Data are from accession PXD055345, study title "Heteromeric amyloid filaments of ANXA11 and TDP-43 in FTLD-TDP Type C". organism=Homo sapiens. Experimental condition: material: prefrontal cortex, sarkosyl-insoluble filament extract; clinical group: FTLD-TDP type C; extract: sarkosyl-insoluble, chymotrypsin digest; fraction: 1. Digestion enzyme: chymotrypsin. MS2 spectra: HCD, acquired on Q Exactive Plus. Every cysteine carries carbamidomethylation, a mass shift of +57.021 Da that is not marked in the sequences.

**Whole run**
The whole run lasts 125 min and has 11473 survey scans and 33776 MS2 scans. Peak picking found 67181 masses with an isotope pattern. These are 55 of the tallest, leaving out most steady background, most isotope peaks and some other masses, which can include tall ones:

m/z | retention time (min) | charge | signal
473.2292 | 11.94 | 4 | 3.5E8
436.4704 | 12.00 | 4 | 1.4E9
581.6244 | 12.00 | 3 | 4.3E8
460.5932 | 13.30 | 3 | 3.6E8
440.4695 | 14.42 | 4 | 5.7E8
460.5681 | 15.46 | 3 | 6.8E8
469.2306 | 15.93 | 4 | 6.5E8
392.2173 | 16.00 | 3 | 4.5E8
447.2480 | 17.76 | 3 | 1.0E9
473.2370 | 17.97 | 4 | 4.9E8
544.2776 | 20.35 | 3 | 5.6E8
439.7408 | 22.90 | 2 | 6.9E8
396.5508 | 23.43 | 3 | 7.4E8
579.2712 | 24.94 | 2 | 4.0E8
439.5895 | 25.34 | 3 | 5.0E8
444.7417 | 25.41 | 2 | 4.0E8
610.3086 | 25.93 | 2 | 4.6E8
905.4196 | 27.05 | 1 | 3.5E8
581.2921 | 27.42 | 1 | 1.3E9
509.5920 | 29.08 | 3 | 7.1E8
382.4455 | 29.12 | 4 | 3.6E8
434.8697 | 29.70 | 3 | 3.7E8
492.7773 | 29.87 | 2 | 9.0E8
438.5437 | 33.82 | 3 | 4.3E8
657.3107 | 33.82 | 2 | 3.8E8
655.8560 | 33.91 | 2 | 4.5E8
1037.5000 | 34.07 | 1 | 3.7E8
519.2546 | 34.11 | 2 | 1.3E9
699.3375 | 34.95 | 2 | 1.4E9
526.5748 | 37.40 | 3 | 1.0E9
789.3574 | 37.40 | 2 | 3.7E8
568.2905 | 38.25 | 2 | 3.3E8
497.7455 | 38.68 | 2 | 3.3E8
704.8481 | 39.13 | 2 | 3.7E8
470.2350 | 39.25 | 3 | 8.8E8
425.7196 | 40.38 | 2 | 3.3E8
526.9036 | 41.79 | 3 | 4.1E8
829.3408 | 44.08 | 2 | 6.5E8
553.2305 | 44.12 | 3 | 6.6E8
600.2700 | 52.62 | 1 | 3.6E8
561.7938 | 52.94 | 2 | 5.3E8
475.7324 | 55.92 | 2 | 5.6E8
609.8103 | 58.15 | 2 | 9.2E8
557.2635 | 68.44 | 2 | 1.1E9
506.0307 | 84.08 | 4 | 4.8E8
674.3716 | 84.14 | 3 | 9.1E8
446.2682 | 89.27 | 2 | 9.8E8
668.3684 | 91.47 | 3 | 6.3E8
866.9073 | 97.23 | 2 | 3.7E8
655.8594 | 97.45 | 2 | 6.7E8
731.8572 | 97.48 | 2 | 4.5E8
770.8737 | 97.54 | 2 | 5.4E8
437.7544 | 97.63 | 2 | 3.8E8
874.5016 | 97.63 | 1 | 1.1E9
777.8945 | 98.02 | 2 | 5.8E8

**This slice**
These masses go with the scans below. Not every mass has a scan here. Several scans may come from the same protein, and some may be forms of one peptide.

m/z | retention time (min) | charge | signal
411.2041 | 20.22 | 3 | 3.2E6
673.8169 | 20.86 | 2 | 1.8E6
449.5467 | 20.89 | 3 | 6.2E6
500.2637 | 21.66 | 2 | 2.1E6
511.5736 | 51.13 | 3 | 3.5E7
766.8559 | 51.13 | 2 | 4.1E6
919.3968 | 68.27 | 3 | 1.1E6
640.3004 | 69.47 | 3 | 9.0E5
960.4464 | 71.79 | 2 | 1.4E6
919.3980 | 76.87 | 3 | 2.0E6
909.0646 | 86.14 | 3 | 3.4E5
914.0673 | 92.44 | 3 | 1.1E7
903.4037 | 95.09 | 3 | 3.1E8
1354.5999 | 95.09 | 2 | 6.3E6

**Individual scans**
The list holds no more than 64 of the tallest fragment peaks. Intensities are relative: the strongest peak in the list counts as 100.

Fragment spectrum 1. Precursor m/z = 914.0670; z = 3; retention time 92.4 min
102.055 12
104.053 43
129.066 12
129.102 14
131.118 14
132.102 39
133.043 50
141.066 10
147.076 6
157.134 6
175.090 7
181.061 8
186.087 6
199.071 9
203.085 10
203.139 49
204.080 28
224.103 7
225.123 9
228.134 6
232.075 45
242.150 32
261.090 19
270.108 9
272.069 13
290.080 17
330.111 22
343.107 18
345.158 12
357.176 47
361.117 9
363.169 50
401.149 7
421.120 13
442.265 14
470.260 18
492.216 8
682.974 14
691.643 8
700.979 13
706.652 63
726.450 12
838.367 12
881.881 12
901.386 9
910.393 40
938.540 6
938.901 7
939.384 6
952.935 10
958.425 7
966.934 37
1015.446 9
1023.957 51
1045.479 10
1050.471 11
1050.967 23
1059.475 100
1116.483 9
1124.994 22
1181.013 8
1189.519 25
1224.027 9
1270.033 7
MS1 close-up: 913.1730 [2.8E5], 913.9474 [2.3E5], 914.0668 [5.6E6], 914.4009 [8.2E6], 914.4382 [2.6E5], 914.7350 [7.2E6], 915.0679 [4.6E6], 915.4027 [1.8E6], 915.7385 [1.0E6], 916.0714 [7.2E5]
Assignments: y1 +L = 132.102, y2 +A = 203.139, y3 +C = 363.169, y4 +E = 492.216, b2 +LQ = 242.150, b3 +D = 357.176, b4 +I = 470.260, b6 +KK = 726.450, b13(2+) = 838.367, b14(2+) +S = 881.881, b15(2+) +G = 910.393, b16(2+) +L = 966.934, b17(2+) +N = 1023.957, b18(2+) +A = 1059.475, b19(2+) +M = 1124.994, b20(2+) +E = 1189.519, y3-H2O = 345.158, b2-NH3 = 225.123, b15-H2O(2+) = 901.386, b16-NH3(2+) = 958.425, b17-NH3(2+) = 1015.446, b18-H2O(2+) = 1050.471, b18-NH3(2+) = 1050.967, b19-NH3(2+) = 1116.483, b20-NH3(2+) = 1181.013, a4 = 442.265, internal AM-CO = 175.090, internal NA = 186.087, internal AM = 203.085, internal CA-CO = 204.080, internal LN = 228.134, internal CA = 232.075, internal ME = 261.090, internal EC-H2O = 272.069, internal EC = 290.080, internal ECA-H2O = 343.107, internal ECA = 361.117, internal MEC = 421.120, imm E = 102.055, imm M = 104.053, imm C(cam) = 133.043
Proposed sequence: LQDIKKPDCDDW(diox)ESGLNAMECAL
Conf.: medium, 80%
Competing matches: none close
Source protein: Ferritin heavy chain (FTH1, P02794), if the peptide is right

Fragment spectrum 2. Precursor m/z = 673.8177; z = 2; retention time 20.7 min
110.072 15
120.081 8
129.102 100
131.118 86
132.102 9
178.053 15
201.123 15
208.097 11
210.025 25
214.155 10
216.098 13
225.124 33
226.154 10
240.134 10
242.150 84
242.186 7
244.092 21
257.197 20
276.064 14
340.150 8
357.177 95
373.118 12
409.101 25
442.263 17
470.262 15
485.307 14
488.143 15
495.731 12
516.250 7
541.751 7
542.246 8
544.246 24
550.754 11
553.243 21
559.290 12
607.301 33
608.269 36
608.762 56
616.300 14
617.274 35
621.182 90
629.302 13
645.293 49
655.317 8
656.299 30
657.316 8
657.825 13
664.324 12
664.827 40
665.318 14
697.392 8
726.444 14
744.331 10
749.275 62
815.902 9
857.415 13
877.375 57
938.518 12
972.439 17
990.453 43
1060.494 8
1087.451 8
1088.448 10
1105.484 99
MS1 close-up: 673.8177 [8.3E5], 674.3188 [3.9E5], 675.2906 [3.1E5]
Assignments: y3 +CDD = 409.101, y5 +PD = 621.182, y6 +K = 749.275, y7 +K = 877.375, y8 +I = 990.453, y8(2+) = 495.731, y9 +D = 1105.484, y9(2+) = 553.243, y10(2+) +Q = 617.274, b2 +LQ = 242.150, b3 +D = 357.177, b4 +I = 470.262, b6 +KK = 726.444, b8 +PD = 938.518, b10(2+) +CD = 607.301, y8-H2O = 972.439, y9-NH3 = 1088.448, y9-H2O(2+) = 544.246, y10-H2O(2+) = 608.269, y10-NH3(2+) = 608.762, b2-NH3 = 225.124, b3-NH3 = 340.150, a2 = 214.155, a4 = 442.263, internal QD-CO = 216.098, internal KP = 226.154, internal IK = 242.186, internal QD = 244.092, internal KK = 257.197, internal DC = 276.064, internal PDC = 373.118, internal DIKK = 485.307, internal PDCD = 488.143
Proposed sequence: LQDIKKPDCDD
Conf.: high, 99%
Competing matches: none close
Source protein: Ferritin heavy chain (FTH1, P02794)

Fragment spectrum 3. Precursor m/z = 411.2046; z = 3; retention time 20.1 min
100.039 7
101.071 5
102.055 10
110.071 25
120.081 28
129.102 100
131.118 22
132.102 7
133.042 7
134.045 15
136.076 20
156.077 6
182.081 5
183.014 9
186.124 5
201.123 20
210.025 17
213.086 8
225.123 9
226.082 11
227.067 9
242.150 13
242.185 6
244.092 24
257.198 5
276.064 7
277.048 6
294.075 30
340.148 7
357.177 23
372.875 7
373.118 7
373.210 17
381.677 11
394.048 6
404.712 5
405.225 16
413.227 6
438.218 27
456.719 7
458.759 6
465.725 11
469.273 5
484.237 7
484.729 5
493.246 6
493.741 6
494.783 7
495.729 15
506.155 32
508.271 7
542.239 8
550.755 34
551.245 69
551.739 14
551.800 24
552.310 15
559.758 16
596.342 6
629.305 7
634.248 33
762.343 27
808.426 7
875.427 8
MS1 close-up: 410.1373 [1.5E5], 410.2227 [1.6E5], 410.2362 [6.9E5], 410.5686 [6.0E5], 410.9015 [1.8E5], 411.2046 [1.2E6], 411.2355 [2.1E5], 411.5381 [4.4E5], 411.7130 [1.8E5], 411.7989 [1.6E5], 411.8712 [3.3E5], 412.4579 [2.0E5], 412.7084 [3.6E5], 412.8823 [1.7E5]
Compared with scan 2, the neutral mass is about 115.03 Da lighter. Shared peaks include that scan's b2 and b3. Moved by the same mass: scan 2's y3 to 294.075 (y2 here), y5 to 506.155 (y4 here), y6 to 634.248 (y5 here), y7 to 762.343 (y6 here), y8 to 875.427 (y7 here).
Assignments: y1 +D = 134.045, y2 +C = 294.075, y4 +PD = 506.155, y5 +K = 634.248, y6 +K = 762.343, y6(2+) = 381.677, y7 +I = 875.427, y7(2+) = 438.218, y8(2+) +D = 495.729, y9(2+) +Q = 559.758, b2 +LQ = 242.150, b3 +D = 357.177, y2-H2O = 276.064, y9-H2O(2+) = 550.755, y9-NH3(2+) = 551.245, b2-NH3 = 225.123, b3-NH3 = 340.148, internal PDC = 373.118, internal KKPD = 469.273, imm Q = 101.071, imm C(cam) = 133.042
Proposed sequence: LQDIKKPDCD
Conf.: high, 99%
Competing matches: none close
Source protein: Ferritin heavy chain (FTH1, P02794)

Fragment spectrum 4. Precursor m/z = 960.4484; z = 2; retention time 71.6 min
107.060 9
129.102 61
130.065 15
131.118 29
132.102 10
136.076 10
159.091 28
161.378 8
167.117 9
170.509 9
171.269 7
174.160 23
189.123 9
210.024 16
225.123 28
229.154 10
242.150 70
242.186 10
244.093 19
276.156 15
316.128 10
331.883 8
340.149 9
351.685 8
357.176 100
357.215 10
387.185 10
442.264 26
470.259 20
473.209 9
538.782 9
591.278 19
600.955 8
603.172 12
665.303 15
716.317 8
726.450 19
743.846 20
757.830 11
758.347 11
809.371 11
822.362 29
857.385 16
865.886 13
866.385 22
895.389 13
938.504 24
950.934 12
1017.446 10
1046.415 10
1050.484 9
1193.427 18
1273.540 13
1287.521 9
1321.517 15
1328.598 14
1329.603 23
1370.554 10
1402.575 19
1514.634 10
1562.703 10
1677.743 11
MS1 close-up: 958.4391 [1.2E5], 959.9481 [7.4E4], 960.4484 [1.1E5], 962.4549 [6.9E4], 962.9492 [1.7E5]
Assignments: y1 +L = 132.102, y2 +G = 189.123, y3 +S = 276.156, y5 +WE = 591.278, y10 = 1193.427, y11 +K = 1321.517, y13 +IK = 1562.703, y14 +D = 1677.743, b2 +LQ = 242.150, b3 +D = 357.176, b4 +I = 470.259, b6 +KK = 726.450, b11 = 1328.598, b13(2+) +WE = 822.362, b14(2+) +S = 865.886, y4-H2O = 387.185, y12-H2O(2+) = 716.317, b2-NH3 = 225.123, b3-NH3 = 340.149, b14-NH3(2+) = 857.385, a4 = 442.264, p-H2O(2+) = 950.934, internal IK = 242.186, internal QD = 244.093, internal WE = 316.128, internal DIK = 357.215, internal PDCDD = 603.172, imm W = 159.091, b14(2+) isotope = 866.385, b11 isotope = 1329.603
Proposed sequence: LQDIKKPDCDDWESGL as its M+1 isotope
Conf.: high, 99%
Competing matches: none close
Source protein: Ferritin heavy chain (FTH1, P02794)

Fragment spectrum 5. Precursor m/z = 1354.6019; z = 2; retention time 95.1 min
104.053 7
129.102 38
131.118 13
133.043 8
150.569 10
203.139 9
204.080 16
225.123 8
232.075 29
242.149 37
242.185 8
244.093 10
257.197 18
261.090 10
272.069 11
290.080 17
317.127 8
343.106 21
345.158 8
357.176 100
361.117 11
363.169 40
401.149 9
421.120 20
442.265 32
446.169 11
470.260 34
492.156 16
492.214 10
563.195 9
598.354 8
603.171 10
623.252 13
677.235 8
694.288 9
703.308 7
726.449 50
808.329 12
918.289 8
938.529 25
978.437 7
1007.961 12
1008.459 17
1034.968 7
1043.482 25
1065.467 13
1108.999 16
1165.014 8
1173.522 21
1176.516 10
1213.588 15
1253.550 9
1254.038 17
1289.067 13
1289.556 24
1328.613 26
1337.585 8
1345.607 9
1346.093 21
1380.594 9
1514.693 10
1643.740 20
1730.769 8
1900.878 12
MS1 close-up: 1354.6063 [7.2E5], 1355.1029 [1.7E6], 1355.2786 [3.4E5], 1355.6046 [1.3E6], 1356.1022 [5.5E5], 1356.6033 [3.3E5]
Against scan 2, this peptide measures about 1361.57 Da heavier. Recurring here: scan 2's b2, b3, b4, b6 and b8. Shifted by that mass, divided by the ion's charge: scan 2's y8(2+) to 1176.516 (y20(2+) here).
Assignments: y2 +AL = 203.139, y3 +C = 363.169, y4 +E = 492.214, y5 +M = 623.252, y6 +A = 694.288, y7 +N = 808.329, y9 +GL = 978.437, y10 +S = 1065.467, y12 +WE = 1380.594, y20(2+) = 1176.516, b2 +LQ = 242.149, b3 +D = 357.176, b4 +I = 470.260, b5 +K = 598.354, b6 +K = 726.449, b8 +PD = 938.529, b10 +CD = 1213.588, b11 +D = 1328.613, b12 +W = 1514.693, b13 +E = 1643.740, b14 +S = 1730.769, b16 +GL = 1900.878, b17(2+) +N = 1007.961, b18(2+) +A = 1043.482, b19(2+) +M = 1108.999, b20(2+) +E = 1173.522, y3-H2O = 345.158, y22-NH3(2+) = 1289.556, b2-NH3 = 225.123, b18-NH3(2+) = 1034.968, b20-NH3(2+) = 1165.014, a4 = 442.265, p-H2O(2+) = 1345.607, p-NH3(2+) = 1346.093, internal CA-CO = 204.080, internal CA = 232.075, internal IK = 242.185, internal QD = 244.093, internal KK = 257.197, internal ME = 261.090, internal EC-H2O = 272.069, internal EC = 290.080, internal NAM = 317.127, internal ECA-H2O = 343.106, internal ECA = 361.117, internal MEC = 421.120, internal NAME = 446.169, internal AMEC = 492.156, internal PDCDD = 603.171, imm M = 104.053, imm C(cam) = 133.043, b17(2+) isotope = 1008.459
Proposed sequence: LQDIKKPDCDDWESGLNAMECAL
Conf.: high, 99%
Competing matches: none close
Source protein: Ferritin heavy chain (FTH1, P02794)

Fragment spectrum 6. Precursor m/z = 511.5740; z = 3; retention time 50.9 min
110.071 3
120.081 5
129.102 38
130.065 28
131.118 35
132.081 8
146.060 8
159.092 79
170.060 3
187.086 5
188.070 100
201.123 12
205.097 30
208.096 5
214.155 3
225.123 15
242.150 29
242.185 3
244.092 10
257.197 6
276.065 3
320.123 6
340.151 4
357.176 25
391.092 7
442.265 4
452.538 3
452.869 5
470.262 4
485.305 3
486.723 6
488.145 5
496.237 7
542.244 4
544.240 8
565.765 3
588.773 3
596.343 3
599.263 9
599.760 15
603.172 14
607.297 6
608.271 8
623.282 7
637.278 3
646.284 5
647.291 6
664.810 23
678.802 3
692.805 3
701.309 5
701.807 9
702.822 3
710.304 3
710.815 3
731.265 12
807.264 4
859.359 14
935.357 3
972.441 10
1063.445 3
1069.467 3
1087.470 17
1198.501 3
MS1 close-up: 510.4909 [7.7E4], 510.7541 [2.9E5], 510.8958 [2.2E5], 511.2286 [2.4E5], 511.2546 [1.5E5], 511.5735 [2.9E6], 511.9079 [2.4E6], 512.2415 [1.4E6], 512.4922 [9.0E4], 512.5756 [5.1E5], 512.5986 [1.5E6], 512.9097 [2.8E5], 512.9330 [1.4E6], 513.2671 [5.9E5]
Relative to scan 2, the neutral mass is about 186.08 Da heavier. Recurring here: scan 2's b2, b3, b4 and b10(2+). Moved by the same mass, divided by the ion's charge: that scan's y5 to 807.264 (y6 here), y6 to 935.357 (y7 here), y7 to 1063.445 (y8 here), y8(2+) to 588.773 (y9(2+) here), y9(2+) to 646.284 (y10(2+) here).
Assignments: y1 +W = 205.097, y2 +D = 320.123, y6 = 807.264, y7 +K = 935.357, y8 +K = 1063.445, y9(2+) +I = 588.773, y10(2+) +D = 646.284, b2 +LQ = 242.150, b3 +D = 357.176, b4 +I = 470.262, b10(2+) = 607.297, b11(2+) +D = 664.810, y1-H2O = 187.086, y10-H2O(2+) = 637.278, y11-H2O(2+) = 701.309, y11-NH3(2+) = 701.807, b2-NH3 = 225.123, b3-NH3 = 340.151, a2 = 214.155, a4 = 442.265, internal DCD = 391.092, internal DIKK = 485.305, internal PDCD = 488.145, internal PDCDD = 603.172, imm W = 159.092
Proposed sequence: LQDIKKPDCDDW
Conf.: high, 99%
Competing matches: none close
Source protein: Ferritin heavy chain (FTH1, P02794)

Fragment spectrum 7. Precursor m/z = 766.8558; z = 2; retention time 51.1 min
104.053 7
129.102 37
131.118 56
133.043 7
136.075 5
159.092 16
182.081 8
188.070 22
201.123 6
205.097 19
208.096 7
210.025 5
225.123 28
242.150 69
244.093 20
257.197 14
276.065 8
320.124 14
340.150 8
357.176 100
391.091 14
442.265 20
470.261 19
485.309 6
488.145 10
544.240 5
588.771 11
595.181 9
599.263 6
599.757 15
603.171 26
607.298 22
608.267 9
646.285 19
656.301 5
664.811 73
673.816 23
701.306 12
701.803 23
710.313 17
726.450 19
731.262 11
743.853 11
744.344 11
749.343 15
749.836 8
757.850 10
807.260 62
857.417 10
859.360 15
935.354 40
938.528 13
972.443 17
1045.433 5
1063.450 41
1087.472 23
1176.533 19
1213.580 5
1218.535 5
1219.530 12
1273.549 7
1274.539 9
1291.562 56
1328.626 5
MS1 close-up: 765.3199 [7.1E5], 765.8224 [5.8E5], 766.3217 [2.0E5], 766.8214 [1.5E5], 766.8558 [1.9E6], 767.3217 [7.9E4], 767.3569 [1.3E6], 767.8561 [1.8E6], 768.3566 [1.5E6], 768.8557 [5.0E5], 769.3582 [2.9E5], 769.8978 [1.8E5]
Same neutral mass as scan 6, in a different charge state and at about the same time. Recurring here: that scan's b11(2+), y1, y2, y6, y7, y8, y9(2+) and y10(2+).
Assignments: y1 +W = 205.097, y2 +D = 320.124, y4 +CD = 595.181, y6 +PD = 807.260, y7 +K = 935.354, y8 +K = 1063.450, y9 +I = 1176.533, y9(2+) = 588.771, y10 +D = 1291.562, y10(2+) = 646.285, y11(2+) +Q = 710.313, b2 +LQ = 242.150, b3 +D = 357.176, b4 +I = 470.261, b6 +KK = 726.450, b8 +PD = 938.528, b10 +CD = 1213.580, b10(2+) = 607.298, b11(2+) +D = 664.811, y8-H2O = 1045.433, y10-H2O = 1273.549, y10-NH3 = 1274.539, y11-H2O(2+) = 701.306, y11-NH3(2+) = 701.803, b2-NH3 = 225.123, b3-NH3 = 340.150, b11-NH3(2+) = 656.301, a4 = 442.265, p-H2O(2+) = 757.850, internal QD = 244.093, internal KK = 257.197, internal DC = 276.065, internal DCD = 391.091, internal DIKK = 485.309, internal PDCD = 488.145, internal PDCDD = 603.171, imm C(cam) = 133.043, imm W = 159.092
Proposed sequence: LQDIKKPDCDDW
Conf.: high, 99%
Competing matches: none close
Source protein: Ferritin heavy chain (FTH1, P02794)

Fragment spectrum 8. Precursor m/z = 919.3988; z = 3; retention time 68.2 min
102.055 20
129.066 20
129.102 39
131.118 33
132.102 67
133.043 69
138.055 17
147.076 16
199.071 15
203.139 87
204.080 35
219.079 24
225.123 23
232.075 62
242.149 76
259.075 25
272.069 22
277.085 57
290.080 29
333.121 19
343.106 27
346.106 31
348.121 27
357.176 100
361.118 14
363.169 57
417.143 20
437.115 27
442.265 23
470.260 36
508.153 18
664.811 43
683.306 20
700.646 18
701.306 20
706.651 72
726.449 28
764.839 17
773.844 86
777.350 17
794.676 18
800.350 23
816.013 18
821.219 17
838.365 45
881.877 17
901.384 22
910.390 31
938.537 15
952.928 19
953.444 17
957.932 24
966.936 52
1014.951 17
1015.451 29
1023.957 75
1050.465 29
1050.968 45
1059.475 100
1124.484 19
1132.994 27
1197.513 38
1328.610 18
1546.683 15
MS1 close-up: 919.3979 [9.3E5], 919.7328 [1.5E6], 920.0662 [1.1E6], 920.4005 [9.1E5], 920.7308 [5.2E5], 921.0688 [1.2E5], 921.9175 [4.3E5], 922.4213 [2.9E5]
Against scan 5, this peptide measures about 47.99 Da heavier. Recurring here: scan 5's b2, b3, b4, b6, b8, b11, y2 and y3. Moved by the same mass, divided by the ion's charge: that scan's b19(2+) to 1132.994, b20(2+) to 1197.513.
Assignments: y1 +L = 132.102, y2 +A = 203.139, y3 +C = 363.169, b2 +LQ = 242.149, b3 +D = 357.176, b4 +I = 470.260, b6 +KK = 726.449, b8 +PD = 938.537, b11 +CDD = 1328.610, b11(2+) = 664.811, b12 +W(diox) = 1546.683, b12(2+) = 773.844, b13(2+) +E = 838.365, b14(2+) +S = 881.877, b15(2+) +G = 910.390, b16(2+) +L = 966.936, b17(2+) +N = 1023.957, b18(2+) +A = 1059.475, b19(2+) +M(ox) = 1132.994, b20(2+) +E = 1197.513, b2-NH3 = 225.123, b12-H2O(2+) = 764.839, b15-H2O(2+) = 901.384, b16-H2O(2+) = 957.932, b17-H2O(2+) = 1014.951, b17-NH3(2+) = 1015.451, b18-H2O(2+) = 1050.465, b18-NH3(2+) = 1050.968, b19-NH3(2+) = 1124.484, a4 = 442.265, internal CA-CO = 204.080, internal AM(ox) = 219.079, internal CA = 232.075, internal M(ox)E-H2O = 259.075, internal EC-H2O = 272.069, internal M(ox)E = 277.085, internal EC = 290.080, internal NAM(ox) = 333.121, internal ECA-H2O = 343.106, internal W(diox)E = 348.121, internal ECA = 361.118, internal M(ox)EC = 437.115, internal AM(ox)EC = 508.153, imm E = 102.055, imm C(cam) = 133.043
Proposed sequence: LQDIKKPDCDDW(diox)ESGLNAM(ox)ECAL
Conf.: fairly high, 90%
Competing matches: none close
Source protein: Ferritin heavy chain (FTH1, P02794)

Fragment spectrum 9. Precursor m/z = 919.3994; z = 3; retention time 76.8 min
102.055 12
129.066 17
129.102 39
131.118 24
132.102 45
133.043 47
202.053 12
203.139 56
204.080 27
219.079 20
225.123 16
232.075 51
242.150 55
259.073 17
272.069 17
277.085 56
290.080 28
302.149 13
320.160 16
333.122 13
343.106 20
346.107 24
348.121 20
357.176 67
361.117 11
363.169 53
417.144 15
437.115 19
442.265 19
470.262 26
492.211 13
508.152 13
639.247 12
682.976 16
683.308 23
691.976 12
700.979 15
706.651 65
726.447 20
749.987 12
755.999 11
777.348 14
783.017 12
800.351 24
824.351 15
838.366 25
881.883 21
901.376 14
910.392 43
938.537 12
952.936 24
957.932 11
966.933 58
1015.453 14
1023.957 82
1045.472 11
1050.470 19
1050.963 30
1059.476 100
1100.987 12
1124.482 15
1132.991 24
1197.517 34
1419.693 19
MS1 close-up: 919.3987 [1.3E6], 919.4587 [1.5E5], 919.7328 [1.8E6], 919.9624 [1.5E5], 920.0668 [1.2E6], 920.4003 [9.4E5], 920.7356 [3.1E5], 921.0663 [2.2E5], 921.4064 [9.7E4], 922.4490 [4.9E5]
The same precursor as scan 8, but 9 min later. Recurring here: that scan's b16(2+), b17(2+), b18(2+), b19(2+), b20(2+), y1, y2 and y3.
Assignments: y1 +L = 132.102, y2 +A = 203.139, y3 +C = 363.169, y4 +E = 492.211, y5 +M(ox) = 639.247, b2 +LQ = 242.150, b3 +D = 357.176, b4 +I = 470.262, b6 +KK = 726.447, b8 +PD = 938.537, b13(2+) = 838.366, b14(2+) +S = 881.883, b15(2+) +G = 910.392, b16(2+) +L = 966.933, b17(2+) +N = 1023.957, b18(2+) +A = 1059.476, b19(2+) +M(ox) = 1132.991, b20(2+) +E = 1197.517, b2-NH3 = 225.123, b16-H2O(2+) = 957.932, b18-H2O(2+) = 1050.470, b18-NH3(2+) = 1050.963, b19-NH3(2+) = 1124.482, a4 = 442.265, internal CA-CO = 204.080, internal AM(ox) = 219.079, internal CA = 232.075, internal M(ox)E-H2O = 259.073, internal EC-H2O = 272.069, internal M(ox)E = 277.085, internal EC = 290.080, internal NAM(ox) = 333.122, internal ECA-H2O = 343.106, internal W(diox)E = 348.121, internal ECA = 361.117, internal M(ox)EC = 437.115, internal AM(ox)EC = 508.152, imm E = 102.055, imm C(cam) = 133.043
Proposed sequence: LQDIKKPDCDDW(diox)ESGLNAM(ox)ECAL
Conf.: fairly high, 85%
Competing matches: none close
Source protein: Ferritin heavy chain (FTH1, P02794)

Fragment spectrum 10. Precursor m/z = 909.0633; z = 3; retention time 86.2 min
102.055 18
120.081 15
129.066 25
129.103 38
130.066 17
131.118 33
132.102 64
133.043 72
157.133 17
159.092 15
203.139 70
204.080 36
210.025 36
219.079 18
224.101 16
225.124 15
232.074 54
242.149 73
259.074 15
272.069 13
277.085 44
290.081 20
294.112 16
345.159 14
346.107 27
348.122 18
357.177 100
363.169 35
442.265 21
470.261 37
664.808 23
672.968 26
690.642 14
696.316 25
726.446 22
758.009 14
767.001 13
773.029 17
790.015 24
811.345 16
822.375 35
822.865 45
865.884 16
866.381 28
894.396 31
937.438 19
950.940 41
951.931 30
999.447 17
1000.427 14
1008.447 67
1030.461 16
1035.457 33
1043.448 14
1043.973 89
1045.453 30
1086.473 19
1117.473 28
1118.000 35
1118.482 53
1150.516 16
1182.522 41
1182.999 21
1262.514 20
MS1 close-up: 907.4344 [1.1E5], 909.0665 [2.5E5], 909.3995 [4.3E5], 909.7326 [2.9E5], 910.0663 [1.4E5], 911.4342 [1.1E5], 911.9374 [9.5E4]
Compared with scan 5, the neutral mass is about 16.98 Da heavier. The peaks in common include scan 5's b2, b3, b4, b6, y2 and y3.
Assignments: y1 +L = 132.102, y2 +A = 203.139, y3 +C = 363.169, b2 +LQ = 242.149, b3 +D = 357.177, b4 +I = 470.261, b6 +KK = 726.446, b11(2+) = 664.808, b13(2+) +WE = 822.375, b14(2+) +S = 865.884, b15(2+) +G = 894.396, b16(2+) +L = 950.940, b17(2+) +N(deam) = 1008.447, b18(2+) +A = 1043.973, y3-H2O = 345.159, b2-NH3 = 225.124, b17-H2O(2+) = 999.447, b18-NH3(2+) = 1035.457, a4 = 442.265, internal CA-CO = 204.080, internal AM(ox) = 219.079, internal CA = 232.074, internal M(ox)E-H2O = 259.074, internal EC-H2O = 272.069, internal M(ox)E = 277.085, internal EC = 290.081, internal AM(ox)E = 348.122, imm E = 102.055, imm C(cam) = 133.043, imm W = 159.092, b14(2+) isotope = 866.381
Proposed sequence: LQDIKKPDCDDWESGLN(deam)AM(ox)ECAL
Conf.: high, 98%
Competing matches: none close
Source protein: Ferritin heavy chain (FTH1, P02794)

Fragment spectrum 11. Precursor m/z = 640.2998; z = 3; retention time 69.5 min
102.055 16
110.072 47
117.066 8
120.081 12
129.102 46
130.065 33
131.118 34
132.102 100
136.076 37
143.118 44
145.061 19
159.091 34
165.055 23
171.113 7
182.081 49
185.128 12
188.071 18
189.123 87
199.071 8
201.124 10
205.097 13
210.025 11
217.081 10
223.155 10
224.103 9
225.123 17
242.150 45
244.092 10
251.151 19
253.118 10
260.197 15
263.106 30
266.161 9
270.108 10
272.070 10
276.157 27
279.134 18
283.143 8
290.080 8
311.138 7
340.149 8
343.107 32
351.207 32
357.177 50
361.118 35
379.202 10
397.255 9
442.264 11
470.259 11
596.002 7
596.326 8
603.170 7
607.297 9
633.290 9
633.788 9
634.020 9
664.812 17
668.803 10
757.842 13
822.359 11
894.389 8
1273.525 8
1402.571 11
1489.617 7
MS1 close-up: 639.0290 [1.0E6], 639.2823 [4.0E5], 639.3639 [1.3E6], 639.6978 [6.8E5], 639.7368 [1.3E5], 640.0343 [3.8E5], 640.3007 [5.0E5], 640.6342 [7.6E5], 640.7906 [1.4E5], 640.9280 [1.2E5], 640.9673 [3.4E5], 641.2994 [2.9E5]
Against scan 6, this peptide measures about 386.18 Da heavier. The peaks in common include that scan's b2, b3, b4, b10(2+) and b11(2+).
Assignments: y1 +L = 132.102, y2 +G = 189.123, y3 +S = 276.157, b2 +LQ = 242.150, b3 +D = 357.177, b4 +I = 470.259, b10(2+) = 607.297, b11(2+) +D = 664.812, b12(2+) +W = 757.842, b15(2+) +ESG = 894.389, y2-H2O = 171.113, b2-NH3 = 225.123, b3-NH3 = 340.149, a4 = 442.264, internal PDCDD = 603.170, imm E = 102.055, imm W = 159.091
Proposed sequence: LQDIKKPDCDDWESGL
Conf.: high, 99%
Competing matches: none close
Source protein: Ferritin heavy chain (FTH1, P02794)

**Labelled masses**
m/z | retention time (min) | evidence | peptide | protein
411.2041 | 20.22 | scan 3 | LQDIKKPDCD | FTH1
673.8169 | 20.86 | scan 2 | LQDIKKPDCDD | FTH1
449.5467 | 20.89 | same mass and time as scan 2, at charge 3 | LQDIKKPDCDD | FTH1
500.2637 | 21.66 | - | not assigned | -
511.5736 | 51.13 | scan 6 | LQDIKKPDCDDW | FTH1
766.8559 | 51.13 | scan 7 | LQDIKKPDCDDW | FTH1
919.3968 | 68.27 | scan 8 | LQDIKKPDCDDW(diox)ESGLNAM(ox)ECAL | FTH1
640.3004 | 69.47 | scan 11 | LQDIKKPDCDDWESGL | FTH1
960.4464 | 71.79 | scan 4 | LQDIKKPDCDDWESGL as its M+1 isotope | FTH1
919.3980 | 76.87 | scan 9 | LQDIKKPDCDDW(diox)ESGLNAM(ox)ECAL | FTH1
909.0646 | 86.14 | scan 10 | LQDIKKPDCDDWESGLN(deam)AM(ox)ECAL | FTH1
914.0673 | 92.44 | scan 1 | LQDIKKPDCDDW(diox)ESGLNAMECAL (uncertain) | FTH1, if the peptide is right
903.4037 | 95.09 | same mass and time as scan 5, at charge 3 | LQDIKKPDCDDWESGLNAMECAL | FTH1
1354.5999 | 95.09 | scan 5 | LQDIKKPDCDDWESGLNAMECAL | FTH1

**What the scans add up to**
- Scans 2, 3, 4, 5, 6, 7, 8, 9, 10 and 11: 5 peptides of Ferritin heavy chain (FTH1, P02794). These scans cover residues 83-105 of its 183 residues. Scan 1 may belong here too.